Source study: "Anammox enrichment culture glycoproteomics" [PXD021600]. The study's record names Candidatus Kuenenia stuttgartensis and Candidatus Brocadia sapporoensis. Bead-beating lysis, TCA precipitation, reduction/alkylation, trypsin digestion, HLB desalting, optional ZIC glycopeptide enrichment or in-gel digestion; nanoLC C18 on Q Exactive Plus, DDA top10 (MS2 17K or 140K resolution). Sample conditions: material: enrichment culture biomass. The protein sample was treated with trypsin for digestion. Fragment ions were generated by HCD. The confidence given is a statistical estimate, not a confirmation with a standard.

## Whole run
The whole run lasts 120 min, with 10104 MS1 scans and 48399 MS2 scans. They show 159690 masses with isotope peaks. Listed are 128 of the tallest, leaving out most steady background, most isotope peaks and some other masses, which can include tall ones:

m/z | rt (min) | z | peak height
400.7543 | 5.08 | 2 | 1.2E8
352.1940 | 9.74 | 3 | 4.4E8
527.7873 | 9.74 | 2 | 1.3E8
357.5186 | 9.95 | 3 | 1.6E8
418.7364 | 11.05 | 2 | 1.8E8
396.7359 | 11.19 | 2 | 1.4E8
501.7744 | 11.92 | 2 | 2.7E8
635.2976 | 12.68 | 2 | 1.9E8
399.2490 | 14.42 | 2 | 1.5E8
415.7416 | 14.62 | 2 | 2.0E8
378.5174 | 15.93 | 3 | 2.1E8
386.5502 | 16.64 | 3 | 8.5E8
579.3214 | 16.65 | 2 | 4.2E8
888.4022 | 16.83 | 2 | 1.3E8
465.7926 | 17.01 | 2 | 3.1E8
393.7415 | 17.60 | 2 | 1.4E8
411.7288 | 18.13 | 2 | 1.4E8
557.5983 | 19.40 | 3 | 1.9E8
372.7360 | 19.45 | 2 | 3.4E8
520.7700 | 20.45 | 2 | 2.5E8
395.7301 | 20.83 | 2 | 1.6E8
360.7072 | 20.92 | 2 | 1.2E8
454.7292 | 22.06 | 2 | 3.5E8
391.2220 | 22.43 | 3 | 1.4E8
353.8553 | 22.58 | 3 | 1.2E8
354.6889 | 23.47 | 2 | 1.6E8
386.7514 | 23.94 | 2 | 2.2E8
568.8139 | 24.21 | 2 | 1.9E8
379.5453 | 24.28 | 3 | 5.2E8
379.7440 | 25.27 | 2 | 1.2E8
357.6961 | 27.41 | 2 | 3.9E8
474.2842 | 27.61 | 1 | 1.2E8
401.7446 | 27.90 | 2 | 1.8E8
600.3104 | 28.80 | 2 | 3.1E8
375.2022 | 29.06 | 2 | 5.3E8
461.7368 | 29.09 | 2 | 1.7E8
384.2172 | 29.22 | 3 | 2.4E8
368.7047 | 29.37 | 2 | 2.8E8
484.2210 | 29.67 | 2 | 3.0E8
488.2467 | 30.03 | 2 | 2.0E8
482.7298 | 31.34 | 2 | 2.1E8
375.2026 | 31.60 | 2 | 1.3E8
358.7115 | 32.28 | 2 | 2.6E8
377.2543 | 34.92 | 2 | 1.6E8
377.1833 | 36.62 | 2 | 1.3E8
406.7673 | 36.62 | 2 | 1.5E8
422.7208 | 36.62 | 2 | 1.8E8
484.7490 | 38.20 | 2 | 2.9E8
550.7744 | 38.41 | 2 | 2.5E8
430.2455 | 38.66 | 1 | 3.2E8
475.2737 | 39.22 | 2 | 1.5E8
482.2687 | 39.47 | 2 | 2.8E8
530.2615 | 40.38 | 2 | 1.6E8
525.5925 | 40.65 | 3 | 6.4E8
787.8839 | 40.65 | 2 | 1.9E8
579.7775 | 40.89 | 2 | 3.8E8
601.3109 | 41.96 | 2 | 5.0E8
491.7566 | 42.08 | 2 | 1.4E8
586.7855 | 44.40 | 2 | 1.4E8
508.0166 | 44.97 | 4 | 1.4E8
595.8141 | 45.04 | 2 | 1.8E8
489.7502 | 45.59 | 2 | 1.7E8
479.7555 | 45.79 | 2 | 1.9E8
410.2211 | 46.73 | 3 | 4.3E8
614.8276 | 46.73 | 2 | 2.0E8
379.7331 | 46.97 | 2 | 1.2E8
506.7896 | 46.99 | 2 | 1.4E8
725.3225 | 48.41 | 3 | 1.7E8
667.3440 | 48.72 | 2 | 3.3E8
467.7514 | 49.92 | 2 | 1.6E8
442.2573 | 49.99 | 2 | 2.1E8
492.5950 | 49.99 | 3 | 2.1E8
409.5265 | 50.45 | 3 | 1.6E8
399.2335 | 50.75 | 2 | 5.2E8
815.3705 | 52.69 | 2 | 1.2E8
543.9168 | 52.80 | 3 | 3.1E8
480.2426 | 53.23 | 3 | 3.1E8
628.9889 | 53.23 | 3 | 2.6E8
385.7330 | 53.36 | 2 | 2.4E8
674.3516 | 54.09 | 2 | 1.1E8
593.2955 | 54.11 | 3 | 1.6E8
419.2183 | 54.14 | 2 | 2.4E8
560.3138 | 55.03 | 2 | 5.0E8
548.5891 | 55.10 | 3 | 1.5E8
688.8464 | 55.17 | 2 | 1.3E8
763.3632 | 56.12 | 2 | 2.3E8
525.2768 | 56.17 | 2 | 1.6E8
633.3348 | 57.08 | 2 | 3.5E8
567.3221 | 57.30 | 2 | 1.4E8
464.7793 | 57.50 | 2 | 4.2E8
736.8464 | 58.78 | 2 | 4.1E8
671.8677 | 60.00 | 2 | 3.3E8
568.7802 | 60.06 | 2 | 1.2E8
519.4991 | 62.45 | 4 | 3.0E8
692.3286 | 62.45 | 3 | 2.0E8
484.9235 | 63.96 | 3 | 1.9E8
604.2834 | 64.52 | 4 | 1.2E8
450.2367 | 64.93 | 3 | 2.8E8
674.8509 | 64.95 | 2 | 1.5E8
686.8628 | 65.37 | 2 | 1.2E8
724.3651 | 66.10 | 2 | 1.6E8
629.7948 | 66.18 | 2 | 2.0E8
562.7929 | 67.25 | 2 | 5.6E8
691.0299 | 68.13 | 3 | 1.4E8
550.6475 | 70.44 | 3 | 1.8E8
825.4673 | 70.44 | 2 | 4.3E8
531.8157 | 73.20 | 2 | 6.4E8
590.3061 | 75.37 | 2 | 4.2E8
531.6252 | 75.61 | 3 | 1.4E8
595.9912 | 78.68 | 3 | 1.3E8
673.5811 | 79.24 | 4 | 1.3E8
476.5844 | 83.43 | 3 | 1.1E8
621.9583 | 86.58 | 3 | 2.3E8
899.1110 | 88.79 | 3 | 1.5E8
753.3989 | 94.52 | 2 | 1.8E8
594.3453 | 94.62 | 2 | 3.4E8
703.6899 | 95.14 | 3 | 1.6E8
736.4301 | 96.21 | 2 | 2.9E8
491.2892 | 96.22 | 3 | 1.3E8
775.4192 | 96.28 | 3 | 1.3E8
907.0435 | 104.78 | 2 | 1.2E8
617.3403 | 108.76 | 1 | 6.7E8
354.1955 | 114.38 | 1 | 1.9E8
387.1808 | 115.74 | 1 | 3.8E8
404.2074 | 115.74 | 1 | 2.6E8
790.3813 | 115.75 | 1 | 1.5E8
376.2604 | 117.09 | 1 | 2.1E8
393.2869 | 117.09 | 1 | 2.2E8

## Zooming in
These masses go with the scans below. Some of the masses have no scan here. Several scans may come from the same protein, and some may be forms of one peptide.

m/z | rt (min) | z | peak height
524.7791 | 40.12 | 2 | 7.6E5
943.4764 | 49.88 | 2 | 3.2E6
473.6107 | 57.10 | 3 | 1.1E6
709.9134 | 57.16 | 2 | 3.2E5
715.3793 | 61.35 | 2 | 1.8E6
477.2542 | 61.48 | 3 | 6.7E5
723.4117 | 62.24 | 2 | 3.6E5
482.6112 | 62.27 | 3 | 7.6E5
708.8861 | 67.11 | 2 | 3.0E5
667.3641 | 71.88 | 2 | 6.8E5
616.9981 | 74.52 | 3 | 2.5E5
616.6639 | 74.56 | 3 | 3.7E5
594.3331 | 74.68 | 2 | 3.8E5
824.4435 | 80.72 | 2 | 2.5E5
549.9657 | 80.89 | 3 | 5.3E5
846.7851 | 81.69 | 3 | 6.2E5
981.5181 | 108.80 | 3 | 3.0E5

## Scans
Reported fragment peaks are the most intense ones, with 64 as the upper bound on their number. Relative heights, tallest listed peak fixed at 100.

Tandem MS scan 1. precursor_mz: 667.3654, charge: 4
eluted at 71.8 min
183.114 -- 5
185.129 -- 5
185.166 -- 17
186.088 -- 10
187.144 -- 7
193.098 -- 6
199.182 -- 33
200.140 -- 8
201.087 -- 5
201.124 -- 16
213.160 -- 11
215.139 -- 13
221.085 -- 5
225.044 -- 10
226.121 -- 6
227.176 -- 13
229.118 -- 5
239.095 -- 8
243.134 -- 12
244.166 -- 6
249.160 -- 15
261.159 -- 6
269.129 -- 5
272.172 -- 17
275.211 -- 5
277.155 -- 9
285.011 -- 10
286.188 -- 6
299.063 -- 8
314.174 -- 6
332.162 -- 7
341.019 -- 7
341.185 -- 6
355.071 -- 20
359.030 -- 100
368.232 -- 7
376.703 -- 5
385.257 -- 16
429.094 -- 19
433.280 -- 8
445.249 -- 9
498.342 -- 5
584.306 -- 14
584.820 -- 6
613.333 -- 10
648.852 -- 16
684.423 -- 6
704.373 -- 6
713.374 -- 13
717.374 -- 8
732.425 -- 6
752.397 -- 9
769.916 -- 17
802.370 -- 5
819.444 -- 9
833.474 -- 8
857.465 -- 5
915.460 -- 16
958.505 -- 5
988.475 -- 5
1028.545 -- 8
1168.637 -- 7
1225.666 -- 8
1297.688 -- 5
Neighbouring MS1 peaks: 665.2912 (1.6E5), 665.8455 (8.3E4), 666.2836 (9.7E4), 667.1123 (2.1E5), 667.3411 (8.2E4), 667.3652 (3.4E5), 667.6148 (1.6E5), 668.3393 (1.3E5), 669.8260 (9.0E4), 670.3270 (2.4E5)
Leading candidate: IIGDGQPAYIVLEAGPTHTGLESAKK picked at isotope +1
Estimated confidence: very strong
Peaks accounted for: 275.211 = y2, 433.280 = y4, 732.425 = y7, 833.474 = y8, 1168.637 = y11, 584.820 = y11^2, 1225.666 = y12, 613.333 = y12^2, 648.852 = y13^2, 713.374 = y14^2, 769.916 = y15^2, 819.444 = y16^2, 227.176 = b2, 584.306 = b6, 752.397 = b8, 915.460 = b9, 1028.545 = b10, 704.373 = y14-18^2, 958.505 = b19-18^2, 199.182 = a2, 226.121 = internal AGP, 314.174 = internal LEA, 332.162 = internal PAY, 445.249 = internal PAYI

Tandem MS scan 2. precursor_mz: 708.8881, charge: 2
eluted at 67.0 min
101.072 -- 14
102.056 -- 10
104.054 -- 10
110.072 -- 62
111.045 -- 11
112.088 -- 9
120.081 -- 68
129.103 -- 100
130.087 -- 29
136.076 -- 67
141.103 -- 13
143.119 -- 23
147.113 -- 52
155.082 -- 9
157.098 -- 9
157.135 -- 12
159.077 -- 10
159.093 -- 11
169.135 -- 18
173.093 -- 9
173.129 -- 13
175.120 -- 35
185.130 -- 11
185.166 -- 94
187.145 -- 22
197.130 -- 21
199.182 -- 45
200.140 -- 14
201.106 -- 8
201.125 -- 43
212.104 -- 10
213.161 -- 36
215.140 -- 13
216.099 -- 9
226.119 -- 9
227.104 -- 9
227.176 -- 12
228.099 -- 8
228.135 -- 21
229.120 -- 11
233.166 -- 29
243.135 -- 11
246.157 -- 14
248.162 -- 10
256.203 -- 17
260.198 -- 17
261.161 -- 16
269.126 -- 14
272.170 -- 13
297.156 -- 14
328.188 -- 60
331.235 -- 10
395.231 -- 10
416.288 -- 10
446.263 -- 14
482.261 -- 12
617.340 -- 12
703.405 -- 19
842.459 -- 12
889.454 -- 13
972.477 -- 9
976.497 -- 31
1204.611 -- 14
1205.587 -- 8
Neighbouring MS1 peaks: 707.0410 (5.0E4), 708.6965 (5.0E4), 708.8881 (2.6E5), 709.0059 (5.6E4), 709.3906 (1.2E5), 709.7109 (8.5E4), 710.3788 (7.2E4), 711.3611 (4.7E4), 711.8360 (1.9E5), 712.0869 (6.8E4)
Leading candidate: LVDISADTGVDAIK
Estimated confidence: very strong
Peaks accounted for: 147.113 = y1, 260.198 = y2, 331.235 = y3, 446.263 = y4, 703.405 = y7, 976.497 = y10, 1204.611 = y12, 213.161 = b2, 328.188 = b3, 129.103 = y1-18, 130.087 = y1-17, 185.166 = a2

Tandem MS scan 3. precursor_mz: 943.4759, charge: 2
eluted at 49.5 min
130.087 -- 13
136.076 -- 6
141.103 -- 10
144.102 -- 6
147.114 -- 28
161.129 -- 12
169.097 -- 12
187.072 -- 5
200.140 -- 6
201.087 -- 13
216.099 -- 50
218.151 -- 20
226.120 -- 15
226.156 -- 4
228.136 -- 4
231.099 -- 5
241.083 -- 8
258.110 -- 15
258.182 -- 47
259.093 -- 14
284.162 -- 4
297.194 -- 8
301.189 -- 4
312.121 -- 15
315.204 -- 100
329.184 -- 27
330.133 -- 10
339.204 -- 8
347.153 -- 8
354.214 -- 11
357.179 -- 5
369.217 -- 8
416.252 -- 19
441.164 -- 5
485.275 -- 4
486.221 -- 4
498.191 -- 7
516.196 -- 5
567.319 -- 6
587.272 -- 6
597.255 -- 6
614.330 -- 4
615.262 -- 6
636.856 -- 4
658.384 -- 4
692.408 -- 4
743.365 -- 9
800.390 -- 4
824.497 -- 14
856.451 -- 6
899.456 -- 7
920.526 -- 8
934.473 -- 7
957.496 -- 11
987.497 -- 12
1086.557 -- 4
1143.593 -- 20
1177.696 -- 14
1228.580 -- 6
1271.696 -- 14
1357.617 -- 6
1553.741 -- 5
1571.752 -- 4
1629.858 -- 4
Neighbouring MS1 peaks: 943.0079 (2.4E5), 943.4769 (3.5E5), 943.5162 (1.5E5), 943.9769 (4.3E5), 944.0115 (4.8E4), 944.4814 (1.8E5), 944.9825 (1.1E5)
Leading candidate: unidentified

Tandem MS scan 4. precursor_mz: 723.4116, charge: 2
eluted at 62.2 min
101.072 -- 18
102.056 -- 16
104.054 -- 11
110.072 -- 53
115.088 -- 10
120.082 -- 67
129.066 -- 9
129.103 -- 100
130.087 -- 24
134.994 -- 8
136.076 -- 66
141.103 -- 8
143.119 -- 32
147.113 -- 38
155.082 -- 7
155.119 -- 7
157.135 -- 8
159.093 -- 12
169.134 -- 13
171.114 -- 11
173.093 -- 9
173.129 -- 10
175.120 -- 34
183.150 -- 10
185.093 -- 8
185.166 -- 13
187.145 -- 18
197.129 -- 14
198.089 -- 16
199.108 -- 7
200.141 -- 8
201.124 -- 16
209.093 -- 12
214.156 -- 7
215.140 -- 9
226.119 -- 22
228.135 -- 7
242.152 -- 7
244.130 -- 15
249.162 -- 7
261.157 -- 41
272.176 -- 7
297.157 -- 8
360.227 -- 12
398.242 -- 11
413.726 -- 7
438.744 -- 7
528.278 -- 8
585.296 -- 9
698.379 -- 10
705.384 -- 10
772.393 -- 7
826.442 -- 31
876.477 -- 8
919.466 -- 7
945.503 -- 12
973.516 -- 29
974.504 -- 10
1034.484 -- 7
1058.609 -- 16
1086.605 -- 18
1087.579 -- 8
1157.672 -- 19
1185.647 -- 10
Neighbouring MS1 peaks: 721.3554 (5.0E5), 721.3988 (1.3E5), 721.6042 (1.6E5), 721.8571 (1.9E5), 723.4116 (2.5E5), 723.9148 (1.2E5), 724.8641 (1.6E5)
Leading candidate: RLEEGIQFLVNK
Estimated confidence: very strong
Peaks accounted for: 147.113 = y1, 261.157 = y2, 360.227 = y3, 528.278 = b4, 585.296 = b5, 698.379 = b6, 826.442 = b7, 413.726 = b7^2, 973.516 = b8, 1086.605 = b9, 1185.647 = b10, 129.103 = y1-18, 130.087 = y1-17, 244.130 = y2-17, 1058.609 = a9, 1157.672 = a10, 101.072 = Q immonium, 102.056 = E immonium, 120.082 = F immonium

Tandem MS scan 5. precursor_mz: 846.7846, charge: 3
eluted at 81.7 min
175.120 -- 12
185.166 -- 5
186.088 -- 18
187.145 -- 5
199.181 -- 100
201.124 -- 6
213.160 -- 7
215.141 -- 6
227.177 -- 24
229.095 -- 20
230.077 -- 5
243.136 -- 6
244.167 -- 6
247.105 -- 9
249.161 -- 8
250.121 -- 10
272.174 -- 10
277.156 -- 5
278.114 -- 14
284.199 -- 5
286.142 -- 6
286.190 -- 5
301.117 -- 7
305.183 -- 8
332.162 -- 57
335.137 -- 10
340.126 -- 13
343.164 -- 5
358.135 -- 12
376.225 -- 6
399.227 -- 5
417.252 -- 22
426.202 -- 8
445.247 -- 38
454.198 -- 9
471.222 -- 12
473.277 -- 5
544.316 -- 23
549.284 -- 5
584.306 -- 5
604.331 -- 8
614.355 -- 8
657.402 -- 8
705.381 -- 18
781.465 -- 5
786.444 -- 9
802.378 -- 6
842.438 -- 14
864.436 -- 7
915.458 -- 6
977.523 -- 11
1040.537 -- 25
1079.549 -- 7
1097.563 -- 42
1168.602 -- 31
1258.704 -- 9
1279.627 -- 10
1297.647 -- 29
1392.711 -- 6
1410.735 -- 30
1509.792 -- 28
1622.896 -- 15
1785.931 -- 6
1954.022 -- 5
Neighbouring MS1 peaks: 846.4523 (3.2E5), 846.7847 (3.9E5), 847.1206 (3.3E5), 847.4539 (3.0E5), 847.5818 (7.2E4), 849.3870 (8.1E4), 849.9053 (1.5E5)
Leading candidate: IIGDGQPAYIVLEAGPTHTGLESAK picked at isotope +1
Estimated confidence: very strong
Peaks accounted for: 305.183 = y3, 604.331 = y6, 705.381 = y7, 842.438 = y8, 1040.537 = y10, 1097.563 = y11, 549.284 = y11^2, 1168.602 = y12, 1297.647 = y13, 1410.735 = y14, 1509.792 = y15, 1622.896 = y16, 1785.931 = y17, 1954.022 = y19, 977.523 = y19^2, 227.177 = b2, 284.199 = b3, 399.227 = b4, 584.306 = b6, 915.458 = b9, 201.124 = y2-17, 1079.549 = y11-18, 1279.627 = y13-18, 1392.711 = y14-18, 199.181 = a2, 185.166 = internal IV-28, 186.088 = internal GQ, 213.160 = internal IV, 215.141 = internal LE-28, 230.077 = internal GDG, 243.136 = internal LE, 249.161 = internal YI-28, 277.156 = internal YI, 286.142 = internal IGD, 301.117 = internal DGQ, 332.162 = internal PAY, 343.164 = internal IGDG, 358.135 = internal GDGQ, 376.225 = internal YIV, 445.247 = internal PAYI, 544.316 = internal PAYIV, 657.402 = internal PAYIVL

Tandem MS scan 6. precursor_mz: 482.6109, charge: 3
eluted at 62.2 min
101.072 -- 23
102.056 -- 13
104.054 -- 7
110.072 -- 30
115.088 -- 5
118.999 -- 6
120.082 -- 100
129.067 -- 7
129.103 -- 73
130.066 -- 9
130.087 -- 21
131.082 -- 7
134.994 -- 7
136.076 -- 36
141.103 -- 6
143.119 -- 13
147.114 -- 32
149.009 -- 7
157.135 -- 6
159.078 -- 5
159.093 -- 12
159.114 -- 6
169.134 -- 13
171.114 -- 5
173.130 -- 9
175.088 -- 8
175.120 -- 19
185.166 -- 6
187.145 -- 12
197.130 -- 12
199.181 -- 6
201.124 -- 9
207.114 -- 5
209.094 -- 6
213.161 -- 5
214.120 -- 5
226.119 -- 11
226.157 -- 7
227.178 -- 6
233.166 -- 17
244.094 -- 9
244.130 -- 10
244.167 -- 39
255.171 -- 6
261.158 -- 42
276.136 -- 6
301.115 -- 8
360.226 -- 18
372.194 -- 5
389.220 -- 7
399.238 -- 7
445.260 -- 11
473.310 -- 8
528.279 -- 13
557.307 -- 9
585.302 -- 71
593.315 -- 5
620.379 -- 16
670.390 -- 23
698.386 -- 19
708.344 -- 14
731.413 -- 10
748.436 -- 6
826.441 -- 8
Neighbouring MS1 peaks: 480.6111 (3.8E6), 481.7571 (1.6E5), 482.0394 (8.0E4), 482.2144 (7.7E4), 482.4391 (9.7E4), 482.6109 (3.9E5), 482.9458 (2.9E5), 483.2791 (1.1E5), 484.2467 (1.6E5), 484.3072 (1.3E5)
The same neutral mass as scan 4, at another charge and at about the same time. The peaks in common include scan 4's b4, b5, b6, b7, y1, y2 and y3.
Leading candidate: RLEEGIQFLVNK
Estimated confidence: very strong
Peaks accounted for: 147.114 = y1, 261.158 = y2, 131.082 = y2^2, 360.226 = y3, 473.310 = y4, 620.379 = y5, 748.436 = y6, 399.238 = b3, 528.279 = b4, 585.302 = b5, 698.386 = b6, 826.441 = b7, 129.103 = y1-18, 130.087 = y1-17, 244.130 = y2-17, 731.413 = y6-17, 557.307 = a5, 670.390 = a6, 143.119 = internal GI-28, 171.114 = internal GI, 185.166 = internal LV-28, 213.161 = internal LV, 214.120 = internal VN, 276.136 = internal QF, 389.220 = internal IQF, 101.072 = Q immonium, 102.056 = E immonium, 120.082 = F immonium

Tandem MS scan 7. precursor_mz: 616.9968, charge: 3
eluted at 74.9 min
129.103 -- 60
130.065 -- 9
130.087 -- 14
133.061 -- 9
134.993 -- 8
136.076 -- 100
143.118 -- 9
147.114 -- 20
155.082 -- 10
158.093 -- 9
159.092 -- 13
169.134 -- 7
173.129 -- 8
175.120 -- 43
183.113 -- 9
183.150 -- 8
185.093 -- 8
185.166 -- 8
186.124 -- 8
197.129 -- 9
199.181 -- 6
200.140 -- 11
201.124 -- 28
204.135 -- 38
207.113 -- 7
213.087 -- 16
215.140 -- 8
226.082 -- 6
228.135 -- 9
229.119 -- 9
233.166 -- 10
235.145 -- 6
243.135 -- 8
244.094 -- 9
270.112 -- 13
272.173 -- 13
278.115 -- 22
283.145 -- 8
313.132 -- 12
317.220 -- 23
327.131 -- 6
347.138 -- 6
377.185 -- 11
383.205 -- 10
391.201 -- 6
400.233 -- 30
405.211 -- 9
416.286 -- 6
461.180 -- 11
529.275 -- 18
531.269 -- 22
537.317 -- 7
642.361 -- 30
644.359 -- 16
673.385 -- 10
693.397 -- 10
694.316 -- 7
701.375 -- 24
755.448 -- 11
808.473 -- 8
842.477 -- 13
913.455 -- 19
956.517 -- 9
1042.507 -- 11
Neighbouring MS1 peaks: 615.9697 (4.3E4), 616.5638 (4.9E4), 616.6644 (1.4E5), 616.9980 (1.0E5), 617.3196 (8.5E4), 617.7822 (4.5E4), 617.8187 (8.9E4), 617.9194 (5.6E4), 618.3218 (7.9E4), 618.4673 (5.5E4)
Leading candidate: RPGYGIGPDEINYVIGK picked at isotope +1
Estimated confidence: very strong
Peaks accounted for: 147.114 = y1, 204.135 = y2, 317.220 = y3, 416.286 = y4, 693.397 = y6, 531.269 = b5, 644.359 = b6, 701.375 = b7, 913.455 = b9, 1042.507 = b10, 129.103 = y1-18, 130.087 = y1-17, 186.124 = y2-18, 391.201 = b8-17^2, 673.385 = a7, 228.135 = internal GIG, 270.112 = internal GPD, 278.115 = internal GYG, 377.185 = internal NYV, 136.076 = Y immonium

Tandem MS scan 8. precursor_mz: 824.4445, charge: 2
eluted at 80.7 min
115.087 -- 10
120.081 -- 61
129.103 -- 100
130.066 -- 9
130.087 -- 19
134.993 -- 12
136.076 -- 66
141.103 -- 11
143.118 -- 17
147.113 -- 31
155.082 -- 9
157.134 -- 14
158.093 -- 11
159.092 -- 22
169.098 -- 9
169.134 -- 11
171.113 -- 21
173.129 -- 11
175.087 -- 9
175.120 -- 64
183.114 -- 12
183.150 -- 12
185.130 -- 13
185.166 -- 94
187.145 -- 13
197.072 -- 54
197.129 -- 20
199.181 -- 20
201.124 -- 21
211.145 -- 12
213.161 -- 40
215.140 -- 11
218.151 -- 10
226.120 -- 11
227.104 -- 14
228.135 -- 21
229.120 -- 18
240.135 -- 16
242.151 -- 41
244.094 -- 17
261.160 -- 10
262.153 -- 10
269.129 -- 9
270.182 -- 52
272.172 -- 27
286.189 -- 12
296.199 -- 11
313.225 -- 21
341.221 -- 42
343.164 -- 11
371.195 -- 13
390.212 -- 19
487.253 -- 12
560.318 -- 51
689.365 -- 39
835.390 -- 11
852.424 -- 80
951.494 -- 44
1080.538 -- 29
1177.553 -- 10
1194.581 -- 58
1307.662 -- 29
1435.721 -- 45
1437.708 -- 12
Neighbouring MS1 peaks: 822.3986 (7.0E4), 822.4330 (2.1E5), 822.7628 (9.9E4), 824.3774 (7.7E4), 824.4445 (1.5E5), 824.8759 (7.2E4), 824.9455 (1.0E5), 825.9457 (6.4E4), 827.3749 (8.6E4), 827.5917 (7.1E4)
Leading candidate: VIGALNEVYEGIQSR
Estimated confidence: very strong
Peaks accounted for: 175.120 = y1, 262.153 = y2, 390.212 = y3, 560.318 = y5, 689.365 = y6, 852.424 = y7, 951.494 = y8, 1080.538 = y9, 1194.581 = y10, 1307.662 = y11, 1435.721 = y13, 213.161 = b2, 270.182 = b3, 341.221 = b4, 158.093 = y1-17, 1177.553 = y10-17, 185.166 = a2, 313.225 = a4, 143.118 = internal IG-28, 157.134 = internal AL-28, 171.113 = internal IG, 185.130 = internal AL, 201.124 = internal EV-28, 228.135 = internal LN, 229.120 = internal EV, 242.151 = internal IQ, 244.094 = internal NE, 343.164 = internal NEV, 136.076 = Y immonium

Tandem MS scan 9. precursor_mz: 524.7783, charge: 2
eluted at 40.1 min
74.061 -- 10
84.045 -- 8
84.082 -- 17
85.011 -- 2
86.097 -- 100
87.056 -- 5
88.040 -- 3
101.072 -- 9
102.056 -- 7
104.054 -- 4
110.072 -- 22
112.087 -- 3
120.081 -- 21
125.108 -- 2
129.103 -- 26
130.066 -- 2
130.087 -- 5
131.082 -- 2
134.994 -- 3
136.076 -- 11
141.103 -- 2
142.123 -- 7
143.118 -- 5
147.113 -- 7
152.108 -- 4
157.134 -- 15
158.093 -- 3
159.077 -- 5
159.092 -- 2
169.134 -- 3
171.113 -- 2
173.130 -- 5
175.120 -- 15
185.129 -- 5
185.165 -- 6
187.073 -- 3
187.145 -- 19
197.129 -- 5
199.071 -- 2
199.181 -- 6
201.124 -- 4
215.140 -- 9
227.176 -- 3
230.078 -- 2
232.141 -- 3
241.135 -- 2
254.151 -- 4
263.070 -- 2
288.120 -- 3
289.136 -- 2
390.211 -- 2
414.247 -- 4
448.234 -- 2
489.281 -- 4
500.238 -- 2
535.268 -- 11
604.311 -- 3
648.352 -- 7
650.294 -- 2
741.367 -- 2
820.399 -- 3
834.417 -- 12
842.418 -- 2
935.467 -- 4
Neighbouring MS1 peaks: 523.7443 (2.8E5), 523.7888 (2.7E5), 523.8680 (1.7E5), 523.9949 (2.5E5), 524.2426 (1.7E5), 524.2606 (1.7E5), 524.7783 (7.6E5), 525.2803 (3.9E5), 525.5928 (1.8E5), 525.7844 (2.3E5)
Leading candidate: LTGEISAAMR
Estimated confidence: very strong
Peaks accounted for: 175.120 = y1, 448.234 = y4, 535.268 = y5, 648.352 = y6, 834.417 = y8, 935.467 = y9, 215.140 = b2, 158.093 = y1-17, 289.136 = y2-17, 197.129 = b2-18, 254.151 = b3-18, 187.145 = a2, 131.082 = internal TG-28, 159.077 = internal TG, 173.130 = internal IS-28, 187.073 = internal GE, 201.124 = internal IS, 288.120 = internal TGE, 74.061 = T immonium, 84.045 = E-18 immonium, 86.097 = L/I immonium, 102.056 = E immonium, 104.054 = M immonium, 112.087 = R-17 immonium
Likely also present: ALFSDAQTHDVGTGR [z=3] - 185.129 = b2, 232.141 = y2, 390.211 = y4, 489.281 = y5, 604.311 = y6, 741.367 = y7, 842.418 = y8

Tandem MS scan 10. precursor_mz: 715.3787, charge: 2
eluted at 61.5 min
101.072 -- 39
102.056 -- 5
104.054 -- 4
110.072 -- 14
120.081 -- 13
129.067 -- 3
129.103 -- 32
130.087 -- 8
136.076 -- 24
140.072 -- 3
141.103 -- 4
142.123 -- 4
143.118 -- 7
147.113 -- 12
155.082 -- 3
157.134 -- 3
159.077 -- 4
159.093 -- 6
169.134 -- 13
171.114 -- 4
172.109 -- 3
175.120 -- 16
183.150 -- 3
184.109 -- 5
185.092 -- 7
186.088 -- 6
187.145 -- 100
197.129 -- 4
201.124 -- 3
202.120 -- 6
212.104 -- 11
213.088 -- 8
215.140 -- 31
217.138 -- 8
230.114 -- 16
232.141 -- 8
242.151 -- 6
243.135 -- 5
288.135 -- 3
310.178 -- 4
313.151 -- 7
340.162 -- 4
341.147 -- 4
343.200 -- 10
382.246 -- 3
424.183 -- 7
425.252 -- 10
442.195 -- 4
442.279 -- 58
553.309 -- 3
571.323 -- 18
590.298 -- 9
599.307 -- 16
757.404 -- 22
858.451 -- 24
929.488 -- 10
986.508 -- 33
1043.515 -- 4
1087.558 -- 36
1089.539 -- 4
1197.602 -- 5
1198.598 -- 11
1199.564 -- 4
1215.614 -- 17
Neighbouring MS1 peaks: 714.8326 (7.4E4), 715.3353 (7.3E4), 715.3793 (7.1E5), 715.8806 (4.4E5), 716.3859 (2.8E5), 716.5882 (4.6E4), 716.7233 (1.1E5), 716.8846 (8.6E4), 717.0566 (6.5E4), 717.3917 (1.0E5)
Leading candidate: LMGEKDVIFSYK
Estimated confidence: weak
Peaks accounted for: 147.113 = y1, 310.178 = y2, 129.103 = y1-18, 130.087 = y1-17, 217.138 = a2, 102.056 = E immonium, 104.054 = M immonium, 120.081 = F immonium, 136.076 = Y immonium

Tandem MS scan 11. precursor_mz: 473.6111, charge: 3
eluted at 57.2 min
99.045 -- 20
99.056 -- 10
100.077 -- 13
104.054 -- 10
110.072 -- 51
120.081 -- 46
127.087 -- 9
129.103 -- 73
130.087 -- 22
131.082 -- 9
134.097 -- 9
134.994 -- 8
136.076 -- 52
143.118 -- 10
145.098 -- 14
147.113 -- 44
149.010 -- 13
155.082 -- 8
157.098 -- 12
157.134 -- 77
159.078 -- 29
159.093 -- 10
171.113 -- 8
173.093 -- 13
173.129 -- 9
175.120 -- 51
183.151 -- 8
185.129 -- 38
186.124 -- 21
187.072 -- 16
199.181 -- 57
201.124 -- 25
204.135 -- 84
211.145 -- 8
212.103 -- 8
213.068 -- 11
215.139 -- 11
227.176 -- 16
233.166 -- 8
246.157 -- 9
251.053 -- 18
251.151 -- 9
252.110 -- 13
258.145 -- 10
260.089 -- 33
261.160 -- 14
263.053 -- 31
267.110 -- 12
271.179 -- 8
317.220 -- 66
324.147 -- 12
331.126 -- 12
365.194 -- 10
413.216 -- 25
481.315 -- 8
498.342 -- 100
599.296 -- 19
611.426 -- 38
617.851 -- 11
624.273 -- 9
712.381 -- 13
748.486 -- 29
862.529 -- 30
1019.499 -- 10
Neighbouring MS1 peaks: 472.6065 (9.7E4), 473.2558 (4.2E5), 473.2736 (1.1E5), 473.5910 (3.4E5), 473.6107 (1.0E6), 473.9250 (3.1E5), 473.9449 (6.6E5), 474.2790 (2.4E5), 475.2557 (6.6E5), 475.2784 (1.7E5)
Leading candidate: IASGDINHLPIIR
Estimated confidence: very strong
Peaks accounted for: 175.120 = y1, 498.342 = y4, 611.426 = y5, 748.486 = y6, 862.529 = y7, 617.851 = y11^2, 185.129 = b2, 271.179 = y2-17, 481.315 = y4-17, 157.134 = a2, 260.089 = internal SGD, 331.126 = internal ASGD, 365.194 = internal INH, 110.072 = H immonium

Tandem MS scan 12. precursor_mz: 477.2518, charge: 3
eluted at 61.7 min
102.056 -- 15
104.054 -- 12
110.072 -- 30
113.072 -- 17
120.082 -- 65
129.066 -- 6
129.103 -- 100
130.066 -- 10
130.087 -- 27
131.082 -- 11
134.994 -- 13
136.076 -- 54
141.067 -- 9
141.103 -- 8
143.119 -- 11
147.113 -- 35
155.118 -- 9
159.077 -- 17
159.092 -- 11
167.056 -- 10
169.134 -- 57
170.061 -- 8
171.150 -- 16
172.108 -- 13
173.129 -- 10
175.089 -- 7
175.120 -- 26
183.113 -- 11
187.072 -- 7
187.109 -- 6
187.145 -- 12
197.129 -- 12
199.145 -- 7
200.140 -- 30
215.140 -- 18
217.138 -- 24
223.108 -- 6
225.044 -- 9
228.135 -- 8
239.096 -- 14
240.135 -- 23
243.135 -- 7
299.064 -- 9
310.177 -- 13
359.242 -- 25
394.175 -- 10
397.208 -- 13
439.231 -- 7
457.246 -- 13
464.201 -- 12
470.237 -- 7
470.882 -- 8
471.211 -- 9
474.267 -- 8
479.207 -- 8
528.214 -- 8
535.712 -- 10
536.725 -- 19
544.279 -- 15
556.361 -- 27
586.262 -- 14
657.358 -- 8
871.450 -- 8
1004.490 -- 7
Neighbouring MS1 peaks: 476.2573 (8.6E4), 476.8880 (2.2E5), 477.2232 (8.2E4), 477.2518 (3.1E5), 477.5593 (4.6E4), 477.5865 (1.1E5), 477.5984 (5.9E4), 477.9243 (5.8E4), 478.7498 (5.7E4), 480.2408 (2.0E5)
Leading candidate: LMGEKDVIFSYK
Estimated confidence: very strong
Peaks accounted for: 147.113 = y1, 310.177 = y2, 397.208 = y3, 544.279 = y4, 657.358 = y5, 871.450 = y7, 129.103 = y1-18, 130.087 = y1-17, 217.138 = a2, 102.056 = E immonium, 104.054 = M immonium, 120.082 = F immonium, 136.076 = Y immonium

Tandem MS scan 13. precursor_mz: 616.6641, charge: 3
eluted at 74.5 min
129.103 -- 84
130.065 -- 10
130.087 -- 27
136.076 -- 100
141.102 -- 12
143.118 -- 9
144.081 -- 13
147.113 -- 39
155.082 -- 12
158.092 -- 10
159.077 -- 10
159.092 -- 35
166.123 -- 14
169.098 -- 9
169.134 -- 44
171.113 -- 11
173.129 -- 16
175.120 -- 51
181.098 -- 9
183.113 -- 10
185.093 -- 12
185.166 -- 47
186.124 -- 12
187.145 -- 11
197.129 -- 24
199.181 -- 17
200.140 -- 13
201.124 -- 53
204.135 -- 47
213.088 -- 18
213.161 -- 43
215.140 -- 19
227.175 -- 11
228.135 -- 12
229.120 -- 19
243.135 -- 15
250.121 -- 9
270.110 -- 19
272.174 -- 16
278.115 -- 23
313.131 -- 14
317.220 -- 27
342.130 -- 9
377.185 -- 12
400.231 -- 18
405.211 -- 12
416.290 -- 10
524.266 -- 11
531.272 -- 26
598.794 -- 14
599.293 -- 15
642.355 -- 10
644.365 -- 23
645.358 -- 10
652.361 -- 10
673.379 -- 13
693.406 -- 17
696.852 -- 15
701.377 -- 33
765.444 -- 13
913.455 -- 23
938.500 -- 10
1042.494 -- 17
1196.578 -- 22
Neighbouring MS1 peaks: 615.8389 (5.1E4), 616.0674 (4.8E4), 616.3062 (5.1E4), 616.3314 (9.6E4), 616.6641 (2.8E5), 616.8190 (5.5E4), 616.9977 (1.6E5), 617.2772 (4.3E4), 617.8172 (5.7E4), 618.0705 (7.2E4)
Leading candidate: RPGYGIGPDEINYVIGK
Estimated confidence: very strong
Peaks accounted for: 147.113 = y1, 204.135 = y2, 317.220 = y3, 416.290 = y4, 693.406 = y6, 531.272 = b5, 644.365 = b6, 701.377 = b7, 913.455 = b9, 1042.494 = b10, 129.103 = y1-18, 130.087 = y1-17, 186.124 = y2-18, 673.379 = a7, 228.135 = internal GIG, 270.110 = internal GPD, 278.115 = internal GYG, 342.130 = internal PDE, 377.185 = internal NYV, 136.076 = Y immonium

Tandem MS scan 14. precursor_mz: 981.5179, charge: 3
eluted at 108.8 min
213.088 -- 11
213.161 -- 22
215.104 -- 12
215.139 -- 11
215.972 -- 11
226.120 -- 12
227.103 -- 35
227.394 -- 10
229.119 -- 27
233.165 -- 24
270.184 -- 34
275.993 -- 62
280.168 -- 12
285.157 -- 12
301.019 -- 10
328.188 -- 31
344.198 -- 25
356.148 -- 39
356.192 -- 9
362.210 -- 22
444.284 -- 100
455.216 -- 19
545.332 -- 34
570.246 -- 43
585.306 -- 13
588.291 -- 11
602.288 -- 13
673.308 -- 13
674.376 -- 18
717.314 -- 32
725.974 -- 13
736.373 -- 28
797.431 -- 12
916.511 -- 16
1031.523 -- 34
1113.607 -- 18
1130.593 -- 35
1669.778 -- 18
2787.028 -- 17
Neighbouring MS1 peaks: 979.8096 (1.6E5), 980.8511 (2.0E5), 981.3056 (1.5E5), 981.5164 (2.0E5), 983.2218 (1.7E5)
Leading candidate: ITFISTAVFPEEVDFLVDELETPSIK picked at isotope +3
Estimated confidence: strong
Peaks accounted for: 444.284 = y4, 545.332 = y5, 674.376 = y6, 916.511 = y8, 1031.523 = y9, 1130.593 = y10, 215.139 = b2, 362.210 = b3, 344.198 = b3-18, 328.188 = internal LVD, 356.148 = internal PEE, 455.216 = internal PEEV, 570.246 = internal PEEVD, 717.314 = internal PEEVDF

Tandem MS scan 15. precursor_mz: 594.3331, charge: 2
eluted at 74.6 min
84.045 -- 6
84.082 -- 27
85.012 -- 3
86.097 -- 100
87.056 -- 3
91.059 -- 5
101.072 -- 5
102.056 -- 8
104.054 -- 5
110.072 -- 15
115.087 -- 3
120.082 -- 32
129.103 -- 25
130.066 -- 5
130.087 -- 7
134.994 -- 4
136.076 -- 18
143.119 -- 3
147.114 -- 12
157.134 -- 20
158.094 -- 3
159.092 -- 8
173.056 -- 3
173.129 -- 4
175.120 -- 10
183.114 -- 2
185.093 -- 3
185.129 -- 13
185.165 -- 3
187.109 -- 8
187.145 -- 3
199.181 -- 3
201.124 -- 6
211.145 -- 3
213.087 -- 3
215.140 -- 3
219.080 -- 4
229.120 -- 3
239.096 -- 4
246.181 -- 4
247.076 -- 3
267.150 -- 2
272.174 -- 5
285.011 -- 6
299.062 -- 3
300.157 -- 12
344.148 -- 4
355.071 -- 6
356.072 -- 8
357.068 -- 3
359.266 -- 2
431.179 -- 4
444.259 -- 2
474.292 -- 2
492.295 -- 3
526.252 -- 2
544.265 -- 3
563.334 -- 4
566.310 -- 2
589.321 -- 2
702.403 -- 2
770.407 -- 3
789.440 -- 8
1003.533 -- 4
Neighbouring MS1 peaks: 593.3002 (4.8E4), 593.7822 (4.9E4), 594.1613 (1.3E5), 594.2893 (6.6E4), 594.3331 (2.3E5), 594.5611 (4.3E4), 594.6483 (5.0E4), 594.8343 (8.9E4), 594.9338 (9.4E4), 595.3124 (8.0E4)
Leading candidate: IADVSLDDLVK
Estimated confidence: very strong
Peaks accounted for: 147.114 = y1, 246.181 = y2, 359.266 = y3, 474.292 = y4, 589.321 = y5, 702.403 = y6, 789.440 = y7, 1003.533 = y9, 185.129 = b2, 300.157 = b3, 129.103 = y1-18, 130.087 = y1-17, 157.134 = a2, 344.148 = internal LDD, 431.179 = internal SLDD, 84.082 = K-17 immonium, 86.097 = L/I immonium

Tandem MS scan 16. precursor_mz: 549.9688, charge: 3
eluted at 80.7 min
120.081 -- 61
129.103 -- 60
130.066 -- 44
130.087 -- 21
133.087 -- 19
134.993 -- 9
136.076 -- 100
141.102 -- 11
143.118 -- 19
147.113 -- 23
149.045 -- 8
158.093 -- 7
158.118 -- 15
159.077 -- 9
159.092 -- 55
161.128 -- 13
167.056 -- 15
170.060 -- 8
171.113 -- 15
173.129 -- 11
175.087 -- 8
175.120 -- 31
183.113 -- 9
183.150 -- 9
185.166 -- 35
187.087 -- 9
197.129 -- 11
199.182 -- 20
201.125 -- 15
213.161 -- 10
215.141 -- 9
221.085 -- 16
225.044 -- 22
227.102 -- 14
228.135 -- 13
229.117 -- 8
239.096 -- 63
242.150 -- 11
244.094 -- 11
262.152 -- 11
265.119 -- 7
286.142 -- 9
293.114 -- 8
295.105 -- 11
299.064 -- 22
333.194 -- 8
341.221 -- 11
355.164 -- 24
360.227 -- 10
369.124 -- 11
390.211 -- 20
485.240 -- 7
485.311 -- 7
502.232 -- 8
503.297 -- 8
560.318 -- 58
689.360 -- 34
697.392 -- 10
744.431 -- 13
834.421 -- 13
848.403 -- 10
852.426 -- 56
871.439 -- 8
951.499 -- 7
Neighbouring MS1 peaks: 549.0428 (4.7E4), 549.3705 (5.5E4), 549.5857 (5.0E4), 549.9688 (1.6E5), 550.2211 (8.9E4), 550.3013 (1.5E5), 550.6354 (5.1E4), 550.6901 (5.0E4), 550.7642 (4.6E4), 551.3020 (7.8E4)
The same neutral mass as scan 8, in a different charge state and at about the same time. Recurring here: scan 8's b4, y1, y2, y3, y5, y6, y7 and y8.
Leading candidate: VIGALNEVYEGIQSR
Estimated confidence: strong
Peaks accounted for: 175.120 = y1, 262.152 = y2, 390.211 = y3, 503.297 = y4, 560.318 = y5, 689.360 = y6, 852.426 = y7, 951.499 = y8, 213.161 = b2, 341.221 = b4, 697.392 = b7, 158.093 = y1-17, 834.421 = y7-18, 185.166 = a2, 242.150 = internal IGA, 136.076 = Y immonium

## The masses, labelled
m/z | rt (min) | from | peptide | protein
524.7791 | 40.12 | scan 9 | LTGEISAAMR | Methionine synthase (Q1PW72)
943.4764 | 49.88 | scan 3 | no label | -
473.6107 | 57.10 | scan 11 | IASGDINHLPIIR | N-acetylneuraminate synthase (A0A6G7GK71)
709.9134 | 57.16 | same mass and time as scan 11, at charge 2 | IASGDINHLPIIR | N-acetylneuraminate synthase (A0A6G7GK71)
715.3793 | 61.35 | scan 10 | LMGEKDVIFSYK (uncertain) | N-acetylneuraminate synthase (A0A6G7GK71), if the peptide is right
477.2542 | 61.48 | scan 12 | LMGEKDVIFSYK | N-acetylneuraminate synthase (A0A6G7GK71)
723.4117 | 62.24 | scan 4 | RLEEGIQFLVNK | Methionine synthase (Q1PW72)
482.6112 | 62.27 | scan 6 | RLEEGIQFLVNK | Methionine synthase (Q1PW72)
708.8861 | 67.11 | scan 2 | LVDISADTGVDAIK | N-acetylneuraminate synthase (A0A6G7GK71)
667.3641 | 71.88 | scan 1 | IIGDGQPAYIVLEAGPTHTGLESAKK picked at isotope +1 | N-acetylneuraminate synthase (A0A6G7GK71)
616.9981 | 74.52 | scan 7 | RPGYGIGPDEINYVIGK picked at isotope +1 | N-acetylneuraminate synthase (A0A6G7GK71)
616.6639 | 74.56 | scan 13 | RPGYGIGPDEINYVIGK | N-acetylneuraminate synthase (A0A6G7GK71)
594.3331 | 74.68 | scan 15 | IADVSLDDLVK | Methionine synthase (Q1PW72)
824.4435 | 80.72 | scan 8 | VIGALNEVYEGIQSR | Methionine synthase (Q1PW72)
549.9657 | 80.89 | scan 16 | VIGALNEVYEGIQSR | Methionine synthase (Q1PW72)
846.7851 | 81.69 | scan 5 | IIGDGQPAYIVLEAGPTHTGLESAK picked at isotope +1 | N-acetylneuraminate synthase (A0A6G7GK71)
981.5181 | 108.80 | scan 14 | ITFISTAVFPEEVDFLVDELETPSIK picked at isotope +3 | N-acetylneuraminate synthase (A0A6G7GK71)

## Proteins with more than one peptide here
- Scans 1, 2, 5, 7, 11, 12, 13 and 14: 7 peptides of N-acetylneuraminate synthase (KsCSTR_02280, A0A6G7GK71, Kuenenia stuttgartiensis). These scans cover residues 9-48, 57-68, 111-149 and 322-338 of its 356 residues. Scan 10 may belong here too.
- Scans 4, 6, 8, 9, 15 and 16: 4 peptides of Methionine synthase (KsCSTR_46610, Q1PW72, Kuenenia stuttgartiensis). These scans cover residues 204-218, 282-304 and 337-346 of its 350 residues.